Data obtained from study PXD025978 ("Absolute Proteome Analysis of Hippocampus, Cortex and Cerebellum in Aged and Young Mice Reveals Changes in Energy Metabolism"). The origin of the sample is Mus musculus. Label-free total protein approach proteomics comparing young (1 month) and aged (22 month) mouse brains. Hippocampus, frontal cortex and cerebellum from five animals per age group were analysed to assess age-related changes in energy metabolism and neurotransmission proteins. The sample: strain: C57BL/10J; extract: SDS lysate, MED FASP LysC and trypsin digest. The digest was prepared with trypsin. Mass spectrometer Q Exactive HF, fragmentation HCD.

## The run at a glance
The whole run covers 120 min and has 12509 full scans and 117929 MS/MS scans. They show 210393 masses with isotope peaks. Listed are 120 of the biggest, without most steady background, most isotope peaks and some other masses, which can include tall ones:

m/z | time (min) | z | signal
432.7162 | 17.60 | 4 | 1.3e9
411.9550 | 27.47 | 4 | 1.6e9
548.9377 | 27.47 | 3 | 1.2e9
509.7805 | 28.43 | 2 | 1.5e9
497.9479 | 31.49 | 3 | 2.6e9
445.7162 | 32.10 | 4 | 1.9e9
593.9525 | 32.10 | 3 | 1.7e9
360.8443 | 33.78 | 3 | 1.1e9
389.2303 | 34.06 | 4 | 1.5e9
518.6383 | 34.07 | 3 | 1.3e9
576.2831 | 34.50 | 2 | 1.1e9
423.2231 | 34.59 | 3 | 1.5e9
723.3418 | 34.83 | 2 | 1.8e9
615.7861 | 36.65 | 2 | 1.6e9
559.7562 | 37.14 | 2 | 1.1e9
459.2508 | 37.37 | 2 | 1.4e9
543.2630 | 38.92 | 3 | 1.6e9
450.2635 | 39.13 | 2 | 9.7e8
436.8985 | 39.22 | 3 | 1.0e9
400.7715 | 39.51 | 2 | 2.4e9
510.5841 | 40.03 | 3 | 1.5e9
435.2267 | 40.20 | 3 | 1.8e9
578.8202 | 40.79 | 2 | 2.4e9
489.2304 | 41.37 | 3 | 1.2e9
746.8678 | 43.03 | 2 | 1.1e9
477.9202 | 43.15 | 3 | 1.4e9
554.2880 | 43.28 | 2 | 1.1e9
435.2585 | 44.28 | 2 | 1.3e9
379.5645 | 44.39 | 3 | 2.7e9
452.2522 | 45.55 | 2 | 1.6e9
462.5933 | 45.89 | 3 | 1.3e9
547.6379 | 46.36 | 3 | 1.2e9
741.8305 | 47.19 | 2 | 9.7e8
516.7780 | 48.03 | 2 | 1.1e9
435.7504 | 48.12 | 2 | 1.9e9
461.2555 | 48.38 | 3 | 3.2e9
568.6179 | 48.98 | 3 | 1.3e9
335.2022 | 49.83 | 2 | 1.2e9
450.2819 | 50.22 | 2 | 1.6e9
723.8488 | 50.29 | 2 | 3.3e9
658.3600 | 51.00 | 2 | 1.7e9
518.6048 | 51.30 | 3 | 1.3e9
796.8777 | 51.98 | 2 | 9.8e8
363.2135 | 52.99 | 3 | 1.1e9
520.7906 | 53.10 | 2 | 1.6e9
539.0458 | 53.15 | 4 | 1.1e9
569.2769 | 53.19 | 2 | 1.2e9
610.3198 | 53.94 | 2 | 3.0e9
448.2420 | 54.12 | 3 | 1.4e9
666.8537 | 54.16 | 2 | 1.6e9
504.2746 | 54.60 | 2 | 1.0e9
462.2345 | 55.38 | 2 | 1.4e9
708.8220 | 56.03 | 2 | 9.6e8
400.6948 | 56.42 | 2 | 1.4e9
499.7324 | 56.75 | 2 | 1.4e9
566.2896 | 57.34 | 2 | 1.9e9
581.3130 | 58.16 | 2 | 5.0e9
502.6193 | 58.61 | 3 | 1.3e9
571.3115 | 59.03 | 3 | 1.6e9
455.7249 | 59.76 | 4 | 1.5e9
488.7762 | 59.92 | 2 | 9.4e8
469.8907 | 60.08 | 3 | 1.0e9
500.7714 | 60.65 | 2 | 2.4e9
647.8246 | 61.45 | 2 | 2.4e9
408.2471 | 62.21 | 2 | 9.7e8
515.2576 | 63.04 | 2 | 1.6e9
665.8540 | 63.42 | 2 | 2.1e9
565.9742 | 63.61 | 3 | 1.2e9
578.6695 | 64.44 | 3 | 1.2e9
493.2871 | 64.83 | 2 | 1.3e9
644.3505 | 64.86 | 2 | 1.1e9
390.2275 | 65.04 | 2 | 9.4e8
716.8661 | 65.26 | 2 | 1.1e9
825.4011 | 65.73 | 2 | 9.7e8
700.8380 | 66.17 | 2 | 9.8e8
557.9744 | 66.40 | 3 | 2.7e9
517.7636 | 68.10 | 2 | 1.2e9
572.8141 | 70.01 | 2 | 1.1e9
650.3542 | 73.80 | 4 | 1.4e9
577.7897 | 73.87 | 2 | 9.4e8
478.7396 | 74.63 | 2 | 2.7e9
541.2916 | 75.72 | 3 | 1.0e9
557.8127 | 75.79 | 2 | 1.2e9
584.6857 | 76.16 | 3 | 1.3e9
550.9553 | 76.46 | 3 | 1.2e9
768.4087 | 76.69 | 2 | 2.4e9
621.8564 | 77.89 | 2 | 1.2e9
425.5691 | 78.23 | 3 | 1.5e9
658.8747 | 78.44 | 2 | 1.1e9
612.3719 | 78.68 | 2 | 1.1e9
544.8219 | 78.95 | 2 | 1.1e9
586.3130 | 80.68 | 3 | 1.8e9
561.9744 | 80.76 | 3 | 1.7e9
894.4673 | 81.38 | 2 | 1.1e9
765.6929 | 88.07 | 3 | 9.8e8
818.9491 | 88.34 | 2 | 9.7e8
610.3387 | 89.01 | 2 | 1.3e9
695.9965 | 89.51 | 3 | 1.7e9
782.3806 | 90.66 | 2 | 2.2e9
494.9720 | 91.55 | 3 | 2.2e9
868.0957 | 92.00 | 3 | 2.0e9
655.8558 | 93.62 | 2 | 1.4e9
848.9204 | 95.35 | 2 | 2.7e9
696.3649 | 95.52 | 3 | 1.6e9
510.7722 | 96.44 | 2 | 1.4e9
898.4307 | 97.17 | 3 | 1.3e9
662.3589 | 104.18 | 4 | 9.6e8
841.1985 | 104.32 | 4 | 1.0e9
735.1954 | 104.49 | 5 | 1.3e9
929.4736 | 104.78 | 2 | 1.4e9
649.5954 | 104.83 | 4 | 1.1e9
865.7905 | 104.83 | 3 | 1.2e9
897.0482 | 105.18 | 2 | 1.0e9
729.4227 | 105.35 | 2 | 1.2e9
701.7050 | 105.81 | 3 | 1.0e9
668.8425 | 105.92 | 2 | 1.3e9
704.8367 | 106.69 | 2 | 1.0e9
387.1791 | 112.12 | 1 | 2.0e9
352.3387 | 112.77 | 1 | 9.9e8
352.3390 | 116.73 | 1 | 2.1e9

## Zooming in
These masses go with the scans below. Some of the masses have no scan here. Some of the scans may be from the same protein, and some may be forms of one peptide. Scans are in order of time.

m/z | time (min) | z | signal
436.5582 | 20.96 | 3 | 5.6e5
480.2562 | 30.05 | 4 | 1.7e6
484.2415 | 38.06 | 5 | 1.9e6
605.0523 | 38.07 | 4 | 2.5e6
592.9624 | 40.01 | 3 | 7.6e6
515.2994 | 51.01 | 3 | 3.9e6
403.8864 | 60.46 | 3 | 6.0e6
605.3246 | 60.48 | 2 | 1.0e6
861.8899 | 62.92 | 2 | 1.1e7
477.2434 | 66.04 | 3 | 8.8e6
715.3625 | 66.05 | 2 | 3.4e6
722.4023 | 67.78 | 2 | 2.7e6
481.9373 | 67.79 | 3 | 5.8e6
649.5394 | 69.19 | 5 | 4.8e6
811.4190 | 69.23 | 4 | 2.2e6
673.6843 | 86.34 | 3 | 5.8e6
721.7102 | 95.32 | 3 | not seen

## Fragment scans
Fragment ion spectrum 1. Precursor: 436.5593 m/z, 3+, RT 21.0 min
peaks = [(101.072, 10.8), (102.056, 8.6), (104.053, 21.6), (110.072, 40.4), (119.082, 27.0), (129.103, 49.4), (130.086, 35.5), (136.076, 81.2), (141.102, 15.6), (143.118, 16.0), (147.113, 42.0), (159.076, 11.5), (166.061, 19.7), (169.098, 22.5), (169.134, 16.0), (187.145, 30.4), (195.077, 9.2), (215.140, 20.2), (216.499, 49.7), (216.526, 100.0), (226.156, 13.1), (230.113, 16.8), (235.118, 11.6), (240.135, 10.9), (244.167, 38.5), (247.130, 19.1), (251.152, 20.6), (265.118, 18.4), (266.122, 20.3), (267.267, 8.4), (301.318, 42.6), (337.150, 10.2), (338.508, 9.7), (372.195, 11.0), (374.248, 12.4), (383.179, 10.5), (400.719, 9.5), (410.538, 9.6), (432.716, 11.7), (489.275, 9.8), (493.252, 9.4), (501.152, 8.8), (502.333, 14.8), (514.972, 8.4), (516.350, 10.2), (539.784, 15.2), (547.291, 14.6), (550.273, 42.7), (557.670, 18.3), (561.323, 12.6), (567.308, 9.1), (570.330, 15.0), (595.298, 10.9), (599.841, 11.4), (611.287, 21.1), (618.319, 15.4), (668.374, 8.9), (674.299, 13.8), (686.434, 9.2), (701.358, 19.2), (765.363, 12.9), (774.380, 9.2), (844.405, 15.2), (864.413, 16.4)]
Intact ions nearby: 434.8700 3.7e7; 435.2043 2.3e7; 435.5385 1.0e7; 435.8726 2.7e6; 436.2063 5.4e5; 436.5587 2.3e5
Top hit: TQTLVM[Oxidation]EDRAK
Confidence: firm
From: Metabotropic glycine receptor (Gpr158, Q8C419)
Interpreted peaks: 101.072 imm(Q), 102.056 imm(E), 104.053 imm(M), 129.103 y1-H2O, 130.086 y1-NH3, 147.113 y1, 230.113 b2, 374.248 y3, 383.179 y6^2, 432.716 y7^2, 489.275 y4, 539.784 y9^2, 595.298 y10-NH3^2, 618.319 y5, 701.358 y6-CH4SO, 765.363 y6, 864.413 y7

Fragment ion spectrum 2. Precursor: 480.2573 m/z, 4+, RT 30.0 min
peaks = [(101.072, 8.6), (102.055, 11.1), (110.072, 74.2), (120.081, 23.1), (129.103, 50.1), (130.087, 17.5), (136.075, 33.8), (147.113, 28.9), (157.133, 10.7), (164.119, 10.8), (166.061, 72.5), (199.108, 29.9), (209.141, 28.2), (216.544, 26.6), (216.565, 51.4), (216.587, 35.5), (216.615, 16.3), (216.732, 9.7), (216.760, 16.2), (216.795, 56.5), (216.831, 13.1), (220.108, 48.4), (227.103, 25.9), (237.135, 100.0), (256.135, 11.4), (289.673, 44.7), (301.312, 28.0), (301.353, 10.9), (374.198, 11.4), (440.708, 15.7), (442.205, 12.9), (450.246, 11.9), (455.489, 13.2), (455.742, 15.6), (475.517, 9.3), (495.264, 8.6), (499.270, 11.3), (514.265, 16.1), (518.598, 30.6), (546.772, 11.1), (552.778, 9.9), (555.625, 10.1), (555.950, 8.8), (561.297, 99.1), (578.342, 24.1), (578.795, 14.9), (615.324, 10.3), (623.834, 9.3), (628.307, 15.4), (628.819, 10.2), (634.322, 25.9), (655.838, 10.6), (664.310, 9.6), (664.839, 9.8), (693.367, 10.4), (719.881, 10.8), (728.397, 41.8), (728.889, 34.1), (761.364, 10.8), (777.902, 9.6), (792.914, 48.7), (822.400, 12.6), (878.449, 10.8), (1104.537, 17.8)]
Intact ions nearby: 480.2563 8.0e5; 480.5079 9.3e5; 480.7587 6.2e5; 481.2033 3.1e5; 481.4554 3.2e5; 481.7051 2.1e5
Top hit: VHPEVQRHLEDFRQK
Confidence: firm
From: Rho guanine nucleotide exchange factor 12 (Arhgef12, Q8R4H2)
Interpreted peaks: 101.072 imm(Q), 102.055 imm(E), 110.072 imm(H), 120.081 imm(F), 129.103 y1-H2O, 130.087 y1-NH3, 147.113 y1, 209.141 a2, 237.135 b2, 289.673 y4^2, 455.489 y14^4, 455.742 y14^4+i, 561.297 y13^3, 578.342 y4, 693.367 y5, 719.881 y11-NH3^2, 728.397 y11^2, 792.914 y12^2, 822.400 y6

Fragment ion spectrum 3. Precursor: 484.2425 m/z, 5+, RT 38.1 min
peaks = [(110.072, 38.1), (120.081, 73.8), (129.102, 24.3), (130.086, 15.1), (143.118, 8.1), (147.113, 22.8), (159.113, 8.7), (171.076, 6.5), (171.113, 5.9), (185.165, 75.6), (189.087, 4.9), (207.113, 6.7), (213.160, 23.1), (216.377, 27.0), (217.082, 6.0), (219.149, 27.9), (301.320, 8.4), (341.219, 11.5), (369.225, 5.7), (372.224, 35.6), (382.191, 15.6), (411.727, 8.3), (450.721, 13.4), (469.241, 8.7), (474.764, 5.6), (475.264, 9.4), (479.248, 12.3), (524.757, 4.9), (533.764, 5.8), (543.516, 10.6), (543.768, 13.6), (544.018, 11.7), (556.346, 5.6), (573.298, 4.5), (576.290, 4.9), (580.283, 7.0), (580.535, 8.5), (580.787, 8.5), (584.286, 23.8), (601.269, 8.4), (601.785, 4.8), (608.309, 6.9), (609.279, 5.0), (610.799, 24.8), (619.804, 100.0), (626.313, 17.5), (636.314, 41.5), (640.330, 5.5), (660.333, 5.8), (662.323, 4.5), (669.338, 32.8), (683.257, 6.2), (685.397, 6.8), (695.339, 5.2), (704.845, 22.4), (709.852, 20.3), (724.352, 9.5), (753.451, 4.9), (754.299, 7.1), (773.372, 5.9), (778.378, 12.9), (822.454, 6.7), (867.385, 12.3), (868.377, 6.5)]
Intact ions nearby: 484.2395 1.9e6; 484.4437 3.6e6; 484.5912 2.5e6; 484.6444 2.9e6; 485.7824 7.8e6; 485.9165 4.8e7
Top hit: VFSVNNFQRRGPDHHFSGSTK
Confidence: good
From: Metabotropic glycine receptor (Gpr158, Q8C419)
Interpreted peaks: 110.072 imm(H), 120.081 imm(F), 129.102 y1-H2O, 130.086 y1-NH3, 147.113 y1, 219.149 a2, 382.191 y7^2, 450.721 y8^2, 479.248 y5, 608.309 y6-H2O, 609.279 y6-NH3, 626.313 y6, 662.323 y17^3, 695.339 y18^3, 724.352 y19^3, 773.372 y20^3

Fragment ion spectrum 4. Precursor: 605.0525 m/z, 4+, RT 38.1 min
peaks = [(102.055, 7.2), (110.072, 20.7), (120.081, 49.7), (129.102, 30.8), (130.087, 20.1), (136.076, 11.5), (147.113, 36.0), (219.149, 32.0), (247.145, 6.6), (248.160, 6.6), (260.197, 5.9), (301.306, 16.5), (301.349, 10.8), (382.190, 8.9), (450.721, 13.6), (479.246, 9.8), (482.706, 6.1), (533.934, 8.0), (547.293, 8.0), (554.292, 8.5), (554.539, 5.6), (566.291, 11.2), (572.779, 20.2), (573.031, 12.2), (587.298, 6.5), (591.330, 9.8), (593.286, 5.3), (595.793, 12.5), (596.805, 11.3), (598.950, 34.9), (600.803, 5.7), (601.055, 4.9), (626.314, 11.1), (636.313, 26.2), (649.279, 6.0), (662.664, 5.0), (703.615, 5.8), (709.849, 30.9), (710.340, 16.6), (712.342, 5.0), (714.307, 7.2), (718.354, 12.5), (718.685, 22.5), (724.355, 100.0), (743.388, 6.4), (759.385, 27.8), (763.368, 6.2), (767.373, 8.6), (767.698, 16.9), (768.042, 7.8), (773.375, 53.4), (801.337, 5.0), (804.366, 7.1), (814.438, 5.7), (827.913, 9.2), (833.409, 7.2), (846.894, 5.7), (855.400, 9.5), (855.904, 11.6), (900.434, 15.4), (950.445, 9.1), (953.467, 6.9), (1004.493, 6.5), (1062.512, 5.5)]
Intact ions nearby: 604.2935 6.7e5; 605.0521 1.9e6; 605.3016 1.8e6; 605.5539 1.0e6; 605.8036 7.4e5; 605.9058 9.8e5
Same neutral mass as scan 3, at another charge and at about the same time. The peaks in common include scan 3's y1, y5, y6, y7^2, y8^2, y19^3 and y20^3.
Top hit: VFSVNNFQRRGPDHHFSGSTK
Confidence: good
From: Metabotropic glycine receptor (Gpr158, Q8C419)
Interpreted peaks: 110.072 imm(H), 120.081 imm(F), 129.102 y1-H2O, 130.087 y1-NH3, 147.113 y1, 219.149 a2, 247.145 b2, 248.160 y2, 382.190 y7^2, 450.721 y8^2, 479.246 y5, 547.293 b5, 626.314 y6, 724.355 y19^3, 759.385 b13^2, 763.368 y7, 773.375 y20^3, 827.913 b14^2, 900.434 y8, 1004.493 b17-H2O^2

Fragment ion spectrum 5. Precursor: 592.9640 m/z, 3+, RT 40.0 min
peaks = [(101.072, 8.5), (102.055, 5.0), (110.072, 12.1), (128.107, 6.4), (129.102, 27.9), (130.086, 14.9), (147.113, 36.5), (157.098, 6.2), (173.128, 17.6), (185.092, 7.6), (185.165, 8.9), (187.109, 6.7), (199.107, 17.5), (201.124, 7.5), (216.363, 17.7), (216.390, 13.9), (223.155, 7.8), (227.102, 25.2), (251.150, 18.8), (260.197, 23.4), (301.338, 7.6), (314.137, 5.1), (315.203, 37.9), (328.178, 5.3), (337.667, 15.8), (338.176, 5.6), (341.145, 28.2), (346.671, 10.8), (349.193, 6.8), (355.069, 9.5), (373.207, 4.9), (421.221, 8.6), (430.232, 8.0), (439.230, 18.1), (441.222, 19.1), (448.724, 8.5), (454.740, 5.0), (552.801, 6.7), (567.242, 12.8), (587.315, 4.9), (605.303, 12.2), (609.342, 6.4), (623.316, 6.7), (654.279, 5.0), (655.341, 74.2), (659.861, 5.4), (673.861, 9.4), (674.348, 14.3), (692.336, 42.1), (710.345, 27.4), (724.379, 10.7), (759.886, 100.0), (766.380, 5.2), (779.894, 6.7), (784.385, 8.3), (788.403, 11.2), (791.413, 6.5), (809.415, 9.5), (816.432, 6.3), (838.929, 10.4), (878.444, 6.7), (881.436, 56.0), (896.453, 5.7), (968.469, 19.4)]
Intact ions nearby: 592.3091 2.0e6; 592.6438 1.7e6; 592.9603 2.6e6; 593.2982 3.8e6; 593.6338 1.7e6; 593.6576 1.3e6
Top hit: HLSTPSSVSPEPQDPAK
Confidence: firm
From: Rho guanine nucleotide exchange factor 12 (Arhgef12, Q8R4H2)
Interpreted peaks: 101.072 imm(Q), 102.055 imm(E), 110.072 imm(H), 129.102 y1-H2O, 130.086 y1-NH3, 147.113 y1, 157.098 int PS-CO, 185.092 int PS, 187.109 int SV, 199.107 int TP, 201.124 y2-NH3, 223.155 a2, 227.102 int PE, 251.150 b2, 314.137 int SPE, 315.203 y3, 328.178 y6^2, 341.145 int PQD, 346.671 b7-H2O^2, 421.221 b4-H2O, 430.232 y4, 439.230 b4, 441.222 y8^2, 448.724 b9^2, 567.242 int PEPQD, 605.303 b6-H2O, 623.316 b6, 655.341 y6, 692.336 b7-H2O, 710.345 b7, 766.380 y7-H2O, 784.385 y7, 791.413 b8-H2O, 809.415 b8, 878.444 b9-H2O, 881.436 y8, 896.453 b9, 968.469 y9

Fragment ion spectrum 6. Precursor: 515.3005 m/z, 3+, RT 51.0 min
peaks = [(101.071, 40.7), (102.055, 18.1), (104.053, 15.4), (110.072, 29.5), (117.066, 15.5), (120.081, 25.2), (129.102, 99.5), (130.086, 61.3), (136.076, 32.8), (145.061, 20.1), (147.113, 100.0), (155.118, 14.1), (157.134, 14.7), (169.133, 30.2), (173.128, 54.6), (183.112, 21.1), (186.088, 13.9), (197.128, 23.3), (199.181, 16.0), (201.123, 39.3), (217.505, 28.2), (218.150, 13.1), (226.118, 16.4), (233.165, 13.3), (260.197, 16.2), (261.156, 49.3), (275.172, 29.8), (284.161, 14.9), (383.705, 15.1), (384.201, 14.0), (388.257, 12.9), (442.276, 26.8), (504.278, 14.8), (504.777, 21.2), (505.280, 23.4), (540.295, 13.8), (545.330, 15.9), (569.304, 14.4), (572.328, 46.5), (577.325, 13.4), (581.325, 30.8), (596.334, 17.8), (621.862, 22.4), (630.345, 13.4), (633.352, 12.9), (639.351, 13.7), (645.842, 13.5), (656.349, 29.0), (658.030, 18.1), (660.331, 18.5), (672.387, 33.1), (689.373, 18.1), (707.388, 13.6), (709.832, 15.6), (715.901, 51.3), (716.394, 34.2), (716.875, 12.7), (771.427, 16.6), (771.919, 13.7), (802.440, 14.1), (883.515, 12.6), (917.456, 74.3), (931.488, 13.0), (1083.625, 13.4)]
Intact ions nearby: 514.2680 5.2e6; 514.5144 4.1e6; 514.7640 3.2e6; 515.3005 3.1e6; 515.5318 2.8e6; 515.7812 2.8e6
Top hit: LSTVLVRQVATDNK
Confidence: firm
From: Rho guanine nucleotide exchange factor 12 (Arhgef12, Q8R4H2)
Interpreted peaks: 101.071 imm(Q), 129.102 y1-H2O, 130.086 y1-NH3, 147.113 y1, 173.128 a2, 183.112 b2-H2O, 201.123 b2, 261.156 y2, 284.161 b3-H2O, 572.328 y10^2, 621.862 y11^2, 672.387 y12^2, 707.388 y13-NH3^2, 715.901 y13^2, 931.488 y8

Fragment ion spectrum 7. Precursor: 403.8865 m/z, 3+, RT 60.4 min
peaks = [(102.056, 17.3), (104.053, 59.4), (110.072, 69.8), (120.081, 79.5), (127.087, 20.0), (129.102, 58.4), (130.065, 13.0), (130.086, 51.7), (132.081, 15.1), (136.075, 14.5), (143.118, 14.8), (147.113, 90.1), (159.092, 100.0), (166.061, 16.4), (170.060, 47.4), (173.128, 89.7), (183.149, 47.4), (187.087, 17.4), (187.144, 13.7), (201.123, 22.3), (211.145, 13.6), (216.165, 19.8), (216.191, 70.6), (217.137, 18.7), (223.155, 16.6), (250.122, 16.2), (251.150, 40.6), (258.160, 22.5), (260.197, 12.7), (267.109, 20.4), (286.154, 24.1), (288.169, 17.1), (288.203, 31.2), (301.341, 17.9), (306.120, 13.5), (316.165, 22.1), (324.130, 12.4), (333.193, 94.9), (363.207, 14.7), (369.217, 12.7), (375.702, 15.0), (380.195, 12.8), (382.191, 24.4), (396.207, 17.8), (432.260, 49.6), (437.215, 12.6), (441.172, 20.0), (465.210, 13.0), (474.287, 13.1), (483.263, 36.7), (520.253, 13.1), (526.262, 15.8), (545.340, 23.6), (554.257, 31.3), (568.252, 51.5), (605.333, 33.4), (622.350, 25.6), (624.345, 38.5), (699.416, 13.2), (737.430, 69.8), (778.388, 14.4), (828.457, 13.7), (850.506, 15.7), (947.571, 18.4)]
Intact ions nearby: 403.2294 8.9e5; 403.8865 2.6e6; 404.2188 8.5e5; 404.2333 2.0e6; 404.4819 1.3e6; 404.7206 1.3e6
Top hit: MIHEGPLVWK
Confidence: firm
From: Rho guanine nucleotide exchange factor 12 (Arhgef12, Q8R4H2)
Interpreted peaks: 102.056 imm(E), 104.053 imm(M), 110.072 imm(H), 129.102 y1-H2O, 130.086 y1-NH3, 147.113 y1, 159.092 imm(W), 217.137 a2, 306.120 int HEG-H2O, 316.165 y2-NH3, 324.130 int HEG, 333.193 y2, 382.191 b3, 432.260 y3, 437.215 int IHEG, 483.263 y8^2, 545.340 y4, 568.252 b5, 699.416 y6, 778.388 b7, 828.457 y7

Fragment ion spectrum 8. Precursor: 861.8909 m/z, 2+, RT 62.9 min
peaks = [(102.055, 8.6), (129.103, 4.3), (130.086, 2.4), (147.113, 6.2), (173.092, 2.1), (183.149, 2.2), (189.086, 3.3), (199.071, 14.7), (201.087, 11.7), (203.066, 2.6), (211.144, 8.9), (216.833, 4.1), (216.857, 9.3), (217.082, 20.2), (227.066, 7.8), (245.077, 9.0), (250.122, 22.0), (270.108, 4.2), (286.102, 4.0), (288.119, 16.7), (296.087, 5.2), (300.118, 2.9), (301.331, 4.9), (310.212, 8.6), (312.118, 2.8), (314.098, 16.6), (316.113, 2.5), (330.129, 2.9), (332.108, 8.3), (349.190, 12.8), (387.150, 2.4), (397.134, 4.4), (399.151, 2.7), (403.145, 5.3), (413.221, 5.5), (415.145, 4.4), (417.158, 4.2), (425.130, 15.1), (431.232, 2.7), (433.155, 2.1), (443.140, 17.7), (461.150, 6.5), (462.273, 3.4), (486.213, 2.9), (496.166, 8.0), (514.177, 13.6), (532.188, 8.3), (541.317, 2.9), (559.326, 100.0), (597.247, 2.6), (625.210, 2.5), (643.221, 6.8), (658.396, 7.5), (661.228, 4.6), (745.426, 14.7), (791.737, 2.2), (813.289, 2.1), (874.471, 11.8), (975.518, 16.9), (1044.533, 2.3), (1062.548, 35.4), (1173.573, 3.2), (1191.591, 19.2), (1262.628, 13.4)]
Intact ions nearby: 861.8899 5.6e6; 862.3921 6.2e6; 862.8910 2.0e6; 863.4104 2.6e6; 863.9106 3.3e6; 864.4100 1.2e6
Top hit: EDSEAESTESVPLVCK
Confidence: firm
From: Metabotropic glycine receptor (Gpr158, Q8C419)
Interpreted peaks: 102.055 a1, 129.103 y1-H2O, 130.086 y1-NH3, 147.113 y1, 173.092 int EA-CO, 183.149 int PL-CO, 189.086 int ST, 201.087 int EA, 203.066 int DS, 211.144 int PL, 217.082 a2, 227.066 b2-H2O, 245.077 b2, 250.122 y2, 270.108 int SEA-H2O, 288.119 int SEA, 310.212 int VPL, 312.118 int EAE-H2O, 314.098 b3-H2O, 330.129 int EAE, 332.108 b3, 349.190 y3, 403.145 int DSEA, 413.221 int PLVC, 417.158 int SEAE, 433.155 a4, 443.140 b4-H2O, 461.150 b4, 462.273 y4, 514.177 b5-H2O, 532.188 b5, 559.326 y5, 643.221 b6-H2O, 658.396 y6, 661.228 b6, 745.426 y7, 874.471 y8, 975.518 y9, 1044.533 y10-H2O, 1062.548 y10, 1173.573 y11-H2O, 1191.591 y11, 1262.628 y12

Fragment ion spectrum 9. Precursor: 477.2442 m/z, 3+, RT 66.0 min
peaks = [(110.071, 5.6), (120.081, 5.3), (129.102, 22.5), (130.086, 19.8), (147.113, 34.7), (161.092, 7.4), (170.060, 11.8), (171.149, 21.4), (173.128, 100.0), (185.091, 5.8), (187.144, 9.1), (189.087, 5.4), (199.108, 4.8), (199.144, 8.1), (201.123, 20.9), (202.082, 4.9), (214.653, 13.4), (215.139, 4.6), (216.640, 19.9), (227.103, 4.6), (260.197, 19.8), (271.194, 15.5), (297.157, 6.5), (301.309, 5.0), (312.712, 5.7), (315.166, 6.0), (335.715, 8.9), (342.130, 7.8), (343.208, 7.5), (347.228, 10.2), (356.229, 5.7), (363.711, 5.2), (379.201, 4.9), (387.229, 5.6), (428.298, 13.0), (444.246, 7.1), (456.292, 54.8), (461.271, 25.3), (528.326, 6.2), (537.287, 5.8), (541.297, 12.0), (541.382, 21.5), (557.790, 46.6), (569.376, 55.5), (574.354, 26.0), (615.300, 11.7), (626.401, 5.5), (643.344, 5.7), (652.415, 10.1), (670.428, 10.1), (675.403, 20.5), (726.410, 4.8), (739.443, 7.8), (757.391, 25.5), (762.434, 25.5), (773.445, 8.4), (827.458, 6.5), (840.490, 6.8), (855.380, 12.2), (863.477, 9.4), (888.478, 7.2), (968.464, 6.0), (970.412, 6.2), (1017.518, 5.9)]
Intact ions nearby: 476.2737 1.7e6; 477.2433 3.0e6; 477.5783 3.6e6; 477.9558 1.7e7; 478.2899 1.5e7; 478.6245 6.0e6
Top hit: SLDPEDIRDELK
Confidence: firm
From: Metabotropic glycine receptor (Gpr158, Q8C419)
Interpreted peaks: 129.102 y1-H2O, 130.086 y1-NH3, 147.113 y1, 173.128 a2, 201.123 b2, 260.197 y2, 342.130 int DPE, 387.229 y6^2, 557.790 y9^2, 615.300 y10^2, 643.344 y5-NH3, 773.445 y6, 888.478 y7, 1017.518 y8

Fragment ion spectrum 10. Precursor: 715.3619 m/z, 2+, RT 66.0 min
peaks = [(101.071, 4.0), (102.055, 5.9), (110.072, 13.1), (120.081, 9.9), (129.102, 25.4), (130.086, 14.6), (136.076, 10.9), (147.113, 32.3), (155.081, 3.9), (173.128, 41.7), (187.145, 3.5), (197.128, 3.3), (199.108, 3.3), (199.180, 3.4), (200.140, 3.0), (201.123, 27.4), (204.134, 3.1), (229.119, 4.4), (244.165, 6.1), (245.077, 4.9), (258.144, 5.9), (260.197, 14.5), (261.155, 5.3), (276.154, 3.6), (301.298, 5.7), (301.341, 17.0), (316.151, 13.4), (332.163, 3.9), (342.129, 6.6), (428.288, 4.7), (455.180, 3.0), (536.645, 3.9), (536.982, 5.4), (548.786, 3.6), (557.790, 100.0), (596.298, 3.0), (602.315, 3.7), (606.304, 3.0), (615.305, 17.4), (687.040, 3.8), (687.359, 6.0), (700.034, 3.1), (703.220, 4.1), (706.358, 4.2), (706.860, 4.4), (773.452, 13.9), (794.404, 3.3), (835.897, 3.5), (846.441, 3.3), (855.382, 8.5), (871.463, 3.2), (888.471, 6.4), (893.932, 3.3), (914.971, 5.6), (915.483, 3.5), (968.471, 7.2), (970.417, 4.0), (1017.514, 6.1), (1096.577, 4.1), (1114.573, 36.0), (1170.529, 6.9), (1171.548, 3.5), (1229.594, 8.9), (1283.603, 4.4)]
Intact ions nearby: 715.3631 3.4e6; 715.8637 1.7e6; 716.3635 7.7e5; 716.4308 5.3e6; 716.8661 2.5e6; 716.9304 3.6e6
The same neutral mass as scan 9, in a different charge state and at about the same time. Recurring here: scan 9's b2, y1, y2, y6, y7, y8, y9^2 and y10^2.
Top hit: SLDPEDIRDELK
Confidence: firm
From: Metabotropic glycine receptor (Gpr158, Q8C419)
Interpreted peaks: 102.055 imm(E), 129.102 y1-H2O, 130.086 y1-NH3, 147.113 y1, 173.128 a2, 201.123 b2, 229.119 int LD, 245.077 int ED, 260.197 y2, 316.151 b3, 342.129 int DPE, 548.786 y9-H2O^2, 557.790 y9^2, 606.304 y10-H2O^2, 615.305 y10^2, 706.358 prec-H2O^2, 706.860 prec-H2O^2+i, 773.452 y6, 871.463 y7-NH3, 888.471 y7, 1017.514 y8, 1096.577 y9-H2O, 1114.573 y9, 1170.529 b10, 1229.594 y10, 1283.603 b11

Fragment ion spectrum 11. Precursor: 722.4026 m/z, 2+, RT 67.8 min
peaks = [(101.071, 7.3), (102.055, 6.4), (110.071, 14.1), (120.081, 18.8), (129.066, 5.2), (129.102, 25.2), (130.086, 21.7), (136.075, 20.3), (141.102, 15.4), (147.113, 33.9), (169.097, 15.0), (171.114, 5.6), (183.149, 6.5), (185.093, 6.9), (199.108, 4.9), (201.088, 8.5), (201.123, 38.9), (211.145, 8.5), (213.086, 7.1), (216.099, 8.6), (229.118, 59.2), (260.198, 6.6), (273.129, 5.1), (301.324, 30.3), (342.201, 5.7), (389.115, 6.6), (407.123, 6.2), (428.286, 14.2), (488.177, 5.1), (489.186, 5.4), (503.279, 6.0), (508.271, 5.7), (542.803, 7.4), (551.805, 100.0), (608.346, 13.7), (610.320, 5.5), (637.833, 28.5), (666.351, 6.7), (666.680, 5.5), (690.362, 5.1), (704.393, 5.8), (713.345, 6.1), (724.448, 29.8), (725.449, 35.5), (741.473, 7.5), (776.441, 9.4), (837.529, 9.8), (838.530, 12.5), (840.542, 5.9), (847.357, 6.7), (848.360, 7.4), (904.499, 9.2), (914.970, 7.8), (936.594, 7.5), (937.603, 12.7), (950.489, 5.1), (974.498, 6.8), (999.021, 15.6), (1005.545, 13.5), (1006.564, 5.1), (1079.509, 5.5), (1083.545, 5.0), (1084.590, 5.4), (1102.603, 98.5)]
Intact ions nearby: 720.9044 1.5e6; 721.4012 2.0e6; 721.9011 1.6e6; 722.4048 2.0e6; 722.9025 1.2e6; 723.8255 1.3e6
Top hit: DIIPTQMQRLTK
Confidence: firm
From: Rho guanine nucleotide exchange factor 12 (Arhgef12, Q8R4H2)
Interpreted peaks: 101.071 imm(Q), 129.102 y1-H2O, 130.086 y1-NH3, 147.113 y1, 171.114 int PT-CO, 183.149 int IP-CO, 199.108 int PT, 201.123 a2, 211.145 int IP, 229.118 b2, 342.201 b3, 503.279 y8^2, 542.803 y9-H2O^2, 551.805 y9^2, 608.346 y10^2, 776.441 y6, 904.499 y7, 1005.545 y8, 1083.545 b9, 1084.590 y9-H2O, 1102.603 y9

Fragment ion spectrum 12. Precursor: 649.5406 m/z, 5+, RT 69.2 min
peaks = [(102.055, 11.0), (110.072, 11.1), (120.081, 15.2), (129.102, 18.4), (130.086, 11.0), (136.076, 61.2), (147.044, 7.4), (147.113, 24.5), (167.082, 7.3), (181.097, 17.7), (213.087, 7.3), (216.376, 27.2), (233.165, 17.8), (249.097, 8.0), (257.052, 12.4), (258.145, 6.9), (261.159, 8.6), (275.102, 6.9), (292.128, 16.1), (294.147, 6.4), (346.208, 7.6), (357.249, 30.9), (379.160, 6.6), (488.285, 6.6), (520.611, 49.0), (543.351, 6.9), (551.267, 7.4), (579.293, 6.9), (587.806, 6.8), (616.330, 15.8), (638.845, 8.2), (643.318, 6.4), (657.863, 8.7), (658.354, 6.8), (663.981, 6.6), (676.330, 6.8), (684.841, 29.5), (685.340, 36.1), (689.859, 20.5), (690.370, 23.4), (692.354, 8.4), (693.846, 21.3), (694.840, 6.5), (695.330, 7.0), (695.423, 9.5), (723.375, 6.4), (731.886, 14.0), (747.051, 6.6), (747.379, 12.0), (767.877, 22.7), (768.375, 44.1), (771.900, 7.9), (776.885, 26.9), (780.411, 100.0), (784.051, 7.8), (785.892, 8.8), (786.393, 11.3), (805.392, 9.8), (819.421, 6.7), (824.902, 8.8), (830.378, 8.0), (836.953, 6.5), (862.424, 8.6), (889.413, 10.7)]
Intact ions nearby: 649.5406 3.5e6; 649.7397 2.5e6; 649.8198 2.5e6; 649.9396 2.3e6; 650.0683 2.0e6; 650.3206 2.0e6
Top hit: QHGQQLPRASAPDPSIPWSRSTDGTILAQK via the M+1 peak
Confidence: good
From: Metabotropic glycine receptor (Gpr158, Q8C419)
Interpreted peaks: 110.072 imm(H), 129.102 y1-H2O, 130.086 y1-NH3, 147.113 y1, 213.087 int PD, 249.097 b2-NH3, 258.145 y2-NH3, 346.208 y3, 520.611 y14^3, 579.293 b11-NH3^2, 587.806 b11^2, 638.845 y12^2, 684.841 b13-H2O^2, 685.340 b19^3, 690.370 y19^3, 692.354 b6, 693.846 b13^2, 723.375 y13-NH3^2, 731.886 y13^2, 771.900 y14-NH3^2, 776.885 b15-H2O^2, 780.411 y14^2, 785.892 b15^2, 786.393 b15^2+i, 836.953 y15^2

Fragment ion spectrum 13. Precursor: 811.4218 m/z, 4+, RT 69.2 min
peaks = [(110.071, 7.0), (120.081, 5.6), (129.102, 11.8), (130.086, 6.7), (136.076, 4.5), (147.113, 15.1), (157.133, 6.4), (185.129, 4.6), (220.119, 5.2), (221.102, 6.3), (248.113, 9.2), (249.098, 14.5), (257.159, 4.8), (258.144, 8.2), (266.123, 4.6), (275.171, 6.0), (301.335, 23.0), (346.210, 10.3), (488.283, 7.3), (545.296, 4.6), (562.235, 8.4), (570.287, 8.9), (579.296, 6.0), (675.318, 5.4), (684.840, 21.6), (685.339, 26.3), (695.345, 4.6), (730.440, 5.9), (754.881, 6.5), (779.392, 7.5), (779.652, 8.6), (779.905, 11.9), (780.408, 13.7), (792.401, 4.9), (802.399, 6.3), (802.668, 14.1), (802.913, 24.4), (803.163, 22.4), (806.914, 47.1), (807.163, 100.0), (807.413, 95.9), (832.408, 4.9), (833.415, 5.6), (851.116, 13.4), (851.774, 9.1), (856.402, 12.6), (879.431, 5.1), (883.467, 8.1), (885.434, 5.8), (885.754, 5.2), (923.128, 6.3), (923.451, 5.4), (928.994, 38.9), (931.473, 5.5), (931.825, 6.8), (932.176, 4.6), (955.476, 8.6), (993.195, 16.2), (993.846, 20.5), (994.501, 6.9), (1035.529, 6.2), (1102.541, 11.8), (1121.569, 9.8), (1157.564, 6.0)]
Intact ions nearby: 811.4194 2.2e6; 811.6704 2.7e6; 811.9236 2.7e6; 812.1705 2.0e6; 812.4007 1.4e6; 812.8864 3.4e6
Top hit: QHGQQLPRASAPDPSIPWSRSTDGTILAQK
Confidence: good
From: Metabotropic glycine receptor (Gpr158, Q8C419)
Interpreted peaks: 110.071 imm(H), 129.102 y1-H2O, 130.086 y1-NH3, 147.113 y1, 157.133 int LA-CO, 185.129 int LA, 248.113 b2-H2O, 249.098 b2-NH3, 257.159 y2-H2O, 258.144 y2-NH3, 266.123 b2, 275.171 y2, 346.210 y3, 562.235 b5-NH3, 579.296 b11-NH3^2, 675.318 b6-NH3, 684.840 b13-H2O^2, 685.339 b19^3, 730.440 y7, 780.408 y14^2, 806.914 prec-H2O^4, 807.163 prec-NH3^4, 807.413 prec-NH3^4+i, 833.415 b16-H2O^2, 851.116 y24^3, 928.994 y17^2, 993.195 y28^3, 1157.564 b11-NH3

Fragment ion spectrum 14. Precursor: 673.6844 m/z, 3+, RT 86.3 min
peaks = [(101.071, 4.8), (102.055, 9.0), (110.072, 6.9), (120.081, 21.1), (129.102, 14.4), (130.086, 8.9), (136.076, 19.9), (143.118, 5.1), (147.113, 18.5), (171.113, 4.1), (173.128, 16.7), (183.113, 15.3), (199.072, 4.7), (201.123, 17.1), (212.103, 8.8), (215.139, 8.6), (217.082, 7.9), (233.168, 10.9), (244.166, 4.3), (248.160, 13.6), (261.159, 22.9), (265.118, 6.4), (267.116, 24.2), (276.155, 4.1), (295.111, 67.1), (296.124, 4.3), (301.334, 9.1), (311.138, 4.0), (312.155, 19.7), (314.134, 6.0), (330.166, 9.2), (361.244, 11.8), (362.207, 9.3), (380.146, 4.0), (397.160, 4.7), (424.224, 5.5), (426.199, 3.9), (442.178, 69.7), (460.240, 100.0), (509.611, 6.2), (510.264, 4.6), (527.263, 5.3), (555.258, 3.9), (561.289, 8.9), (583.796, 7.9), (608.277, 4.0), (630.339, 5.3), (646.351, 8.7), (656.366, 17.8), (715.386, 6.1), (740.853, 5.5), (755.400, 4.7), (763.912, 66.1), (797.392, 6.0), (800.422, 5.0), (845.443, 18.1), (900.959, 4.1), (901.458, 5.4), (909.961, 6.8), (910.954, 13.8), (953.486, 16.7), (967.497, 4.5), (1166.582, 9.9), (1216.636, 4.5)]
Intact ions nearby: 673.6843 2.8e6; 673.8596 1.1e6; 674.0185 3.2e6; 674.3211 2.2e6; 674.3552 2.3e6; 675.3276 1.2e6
Top hit: LSEYPNVDELRNLDLTK
Confidence: firm
From: Rho guanine nucleotide exchange factor 12 (Arhgef12, Q8R4H2)
Interpreted peaks: 102.055 imm(E), 129.102 y1-H2O, 130.086 y1-NH3, 136.076 imm(Y), 147.113 y1, 173.128 a2, 183.113 b2-H2O, 201.123 b2, 248.160 y2, 312.155 b3-H2O, 330.166 b3, 361.244 y3, 380.146 int SEY, 426.199 int PNVD, 715.386 y12^2, 755.400 y13-NH3^2, 763.912 y13^2, 845.443 y14^2, 900.959 y15-H2O^2, 901.458 y15-NH3^2, 909.961 y15^2, 953.486 y16^2

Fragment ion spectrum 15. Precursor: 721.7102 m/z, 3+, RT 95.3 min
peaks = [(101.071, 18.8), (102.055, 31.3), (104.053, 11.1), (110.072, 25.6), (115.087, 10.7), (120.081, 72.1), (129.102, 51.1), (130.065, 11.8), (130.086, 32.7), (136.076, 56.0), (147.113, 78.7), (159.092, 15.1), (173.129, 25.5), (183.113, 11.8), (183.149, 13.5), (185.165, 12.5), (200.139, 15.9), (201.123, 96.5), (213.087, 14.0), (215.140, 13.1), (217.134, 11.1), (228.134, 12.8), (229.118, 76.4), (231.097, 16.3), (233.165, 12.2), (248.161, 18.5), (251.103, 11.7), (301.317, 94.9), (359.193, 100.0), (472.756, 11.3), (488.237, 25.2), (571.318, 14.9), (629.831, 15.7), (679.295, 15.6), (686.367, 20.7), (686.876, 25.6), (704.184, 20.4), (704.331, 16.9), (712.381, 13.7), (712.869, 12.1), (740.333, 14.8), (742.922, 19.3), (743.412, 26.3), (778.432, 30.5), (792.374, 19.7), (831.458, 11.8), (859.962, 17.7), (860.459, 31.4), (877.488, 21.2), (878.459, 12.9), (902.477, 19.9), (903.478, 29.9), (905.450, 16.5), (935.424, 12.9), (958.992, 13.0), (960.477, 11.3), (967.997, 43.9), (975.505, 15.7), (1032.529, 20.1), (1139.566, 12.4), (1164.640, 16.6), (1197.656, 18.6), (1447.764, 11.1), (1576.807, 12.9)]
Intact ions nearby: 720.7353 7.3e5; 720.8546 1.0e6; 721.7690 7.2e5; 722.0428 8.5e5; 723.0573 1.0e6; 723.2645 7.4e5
Top hit: VEESYALLCQRLAGSALPDK
Confidence: firm
From: Rho guanine nucleotide exchange factor 12 (Arhgef12, Q8R4H2)
Interpreted peaks: 101.071 imm(Q), 102.055 imm(E), 129.102 y1-H2O, 130.086 y1-NH3, 136.076 imm(Y), 147.113 y1, 201.123 a2, 213.087 int PD, 229.118 b2, 251.103 int SY, 359.193 y3, 629.831 y12^2, 679.295 b6, 686.367 y13^2, 742.922 y14^2, 778.432 y15^2, 792.374 b7, 859.962 y16^2, 860.459 y16^2+i, 903.478 y17^2, 905.450 b8, 958.992 y18-H2O^2, 967.997 y18^2, 1032.529 y19^2

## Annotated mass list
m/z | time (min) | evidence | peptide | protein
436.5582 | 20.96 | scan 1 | TQTLVM[Oxidation]EDRAK | Gpr158
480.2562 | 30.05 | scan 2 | VHPEVQRHLEDFRQK | Arhgef12
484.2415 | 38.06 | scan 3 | VFSVNNFQRRGPDHHFSGSTK | Gpr158
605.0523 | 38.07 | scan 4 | VFSVNNFQRRGPDHHFSGSTK | Gpr158
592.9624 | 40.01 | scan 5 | HLSTPSSVSPEPQDPAK | Arhgef12
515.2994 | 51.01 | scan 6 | LSTVLVRQVATDNK | Arhgef12
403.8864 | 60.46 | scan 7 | MIHEGPLVWK | Arhgef12
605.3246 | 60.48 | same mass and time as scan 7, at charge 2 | MIHEGPLVWK | Arhgef12
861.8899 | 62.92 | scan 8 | EDSEAESTESVPLVCK | Gpr158
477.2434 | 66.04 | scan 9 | SLDPEDIRDELK | Gpr158
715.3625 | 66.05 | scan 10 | SLDPEDIRDELK | Gpr158
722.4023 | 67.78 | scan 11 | DIIPTQMQRLTK | Arhgef12
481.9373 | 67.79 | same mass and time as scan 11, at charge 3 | DIIPTQMQRLTK | Arhgef12
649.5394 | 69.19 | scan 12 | QHGQQLPRASAPDPSIPWSRSTDGTILAQK via the M+1 peak | Gpr158
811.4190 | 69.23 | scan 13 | QHGQQLPRASAPDPSIPWSRSTDGTILAQK | Gpr158
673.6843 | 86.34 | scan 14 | LSEYPNVDELRNLDLTK | Arhgef12
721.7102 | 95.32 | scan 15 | VEESYALLCQRLAGSALPDK | Arhgef12

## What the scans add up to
- Scans 1, 3, 4, 8, 9, 10, 12 and 13: 5 peptides of Metabotropic glycine receptor (Gpr158, Q8C419). These scans cover residues 44-73, 363-383, 708-719, 863-878 and 920-930 of its 1200 residues.
- Scans 2, 5, 6, 7, 11, 14 and 15: 7 peptides of Rho guanine nucleotide exchange factor 12 (Arhgef12, Q8R4H2). These scans cover residues 472-486, 629-645, 928-939, 1001-1017, 1020-1029, 1082-1095 and 1519-1538 of its 1543 residues.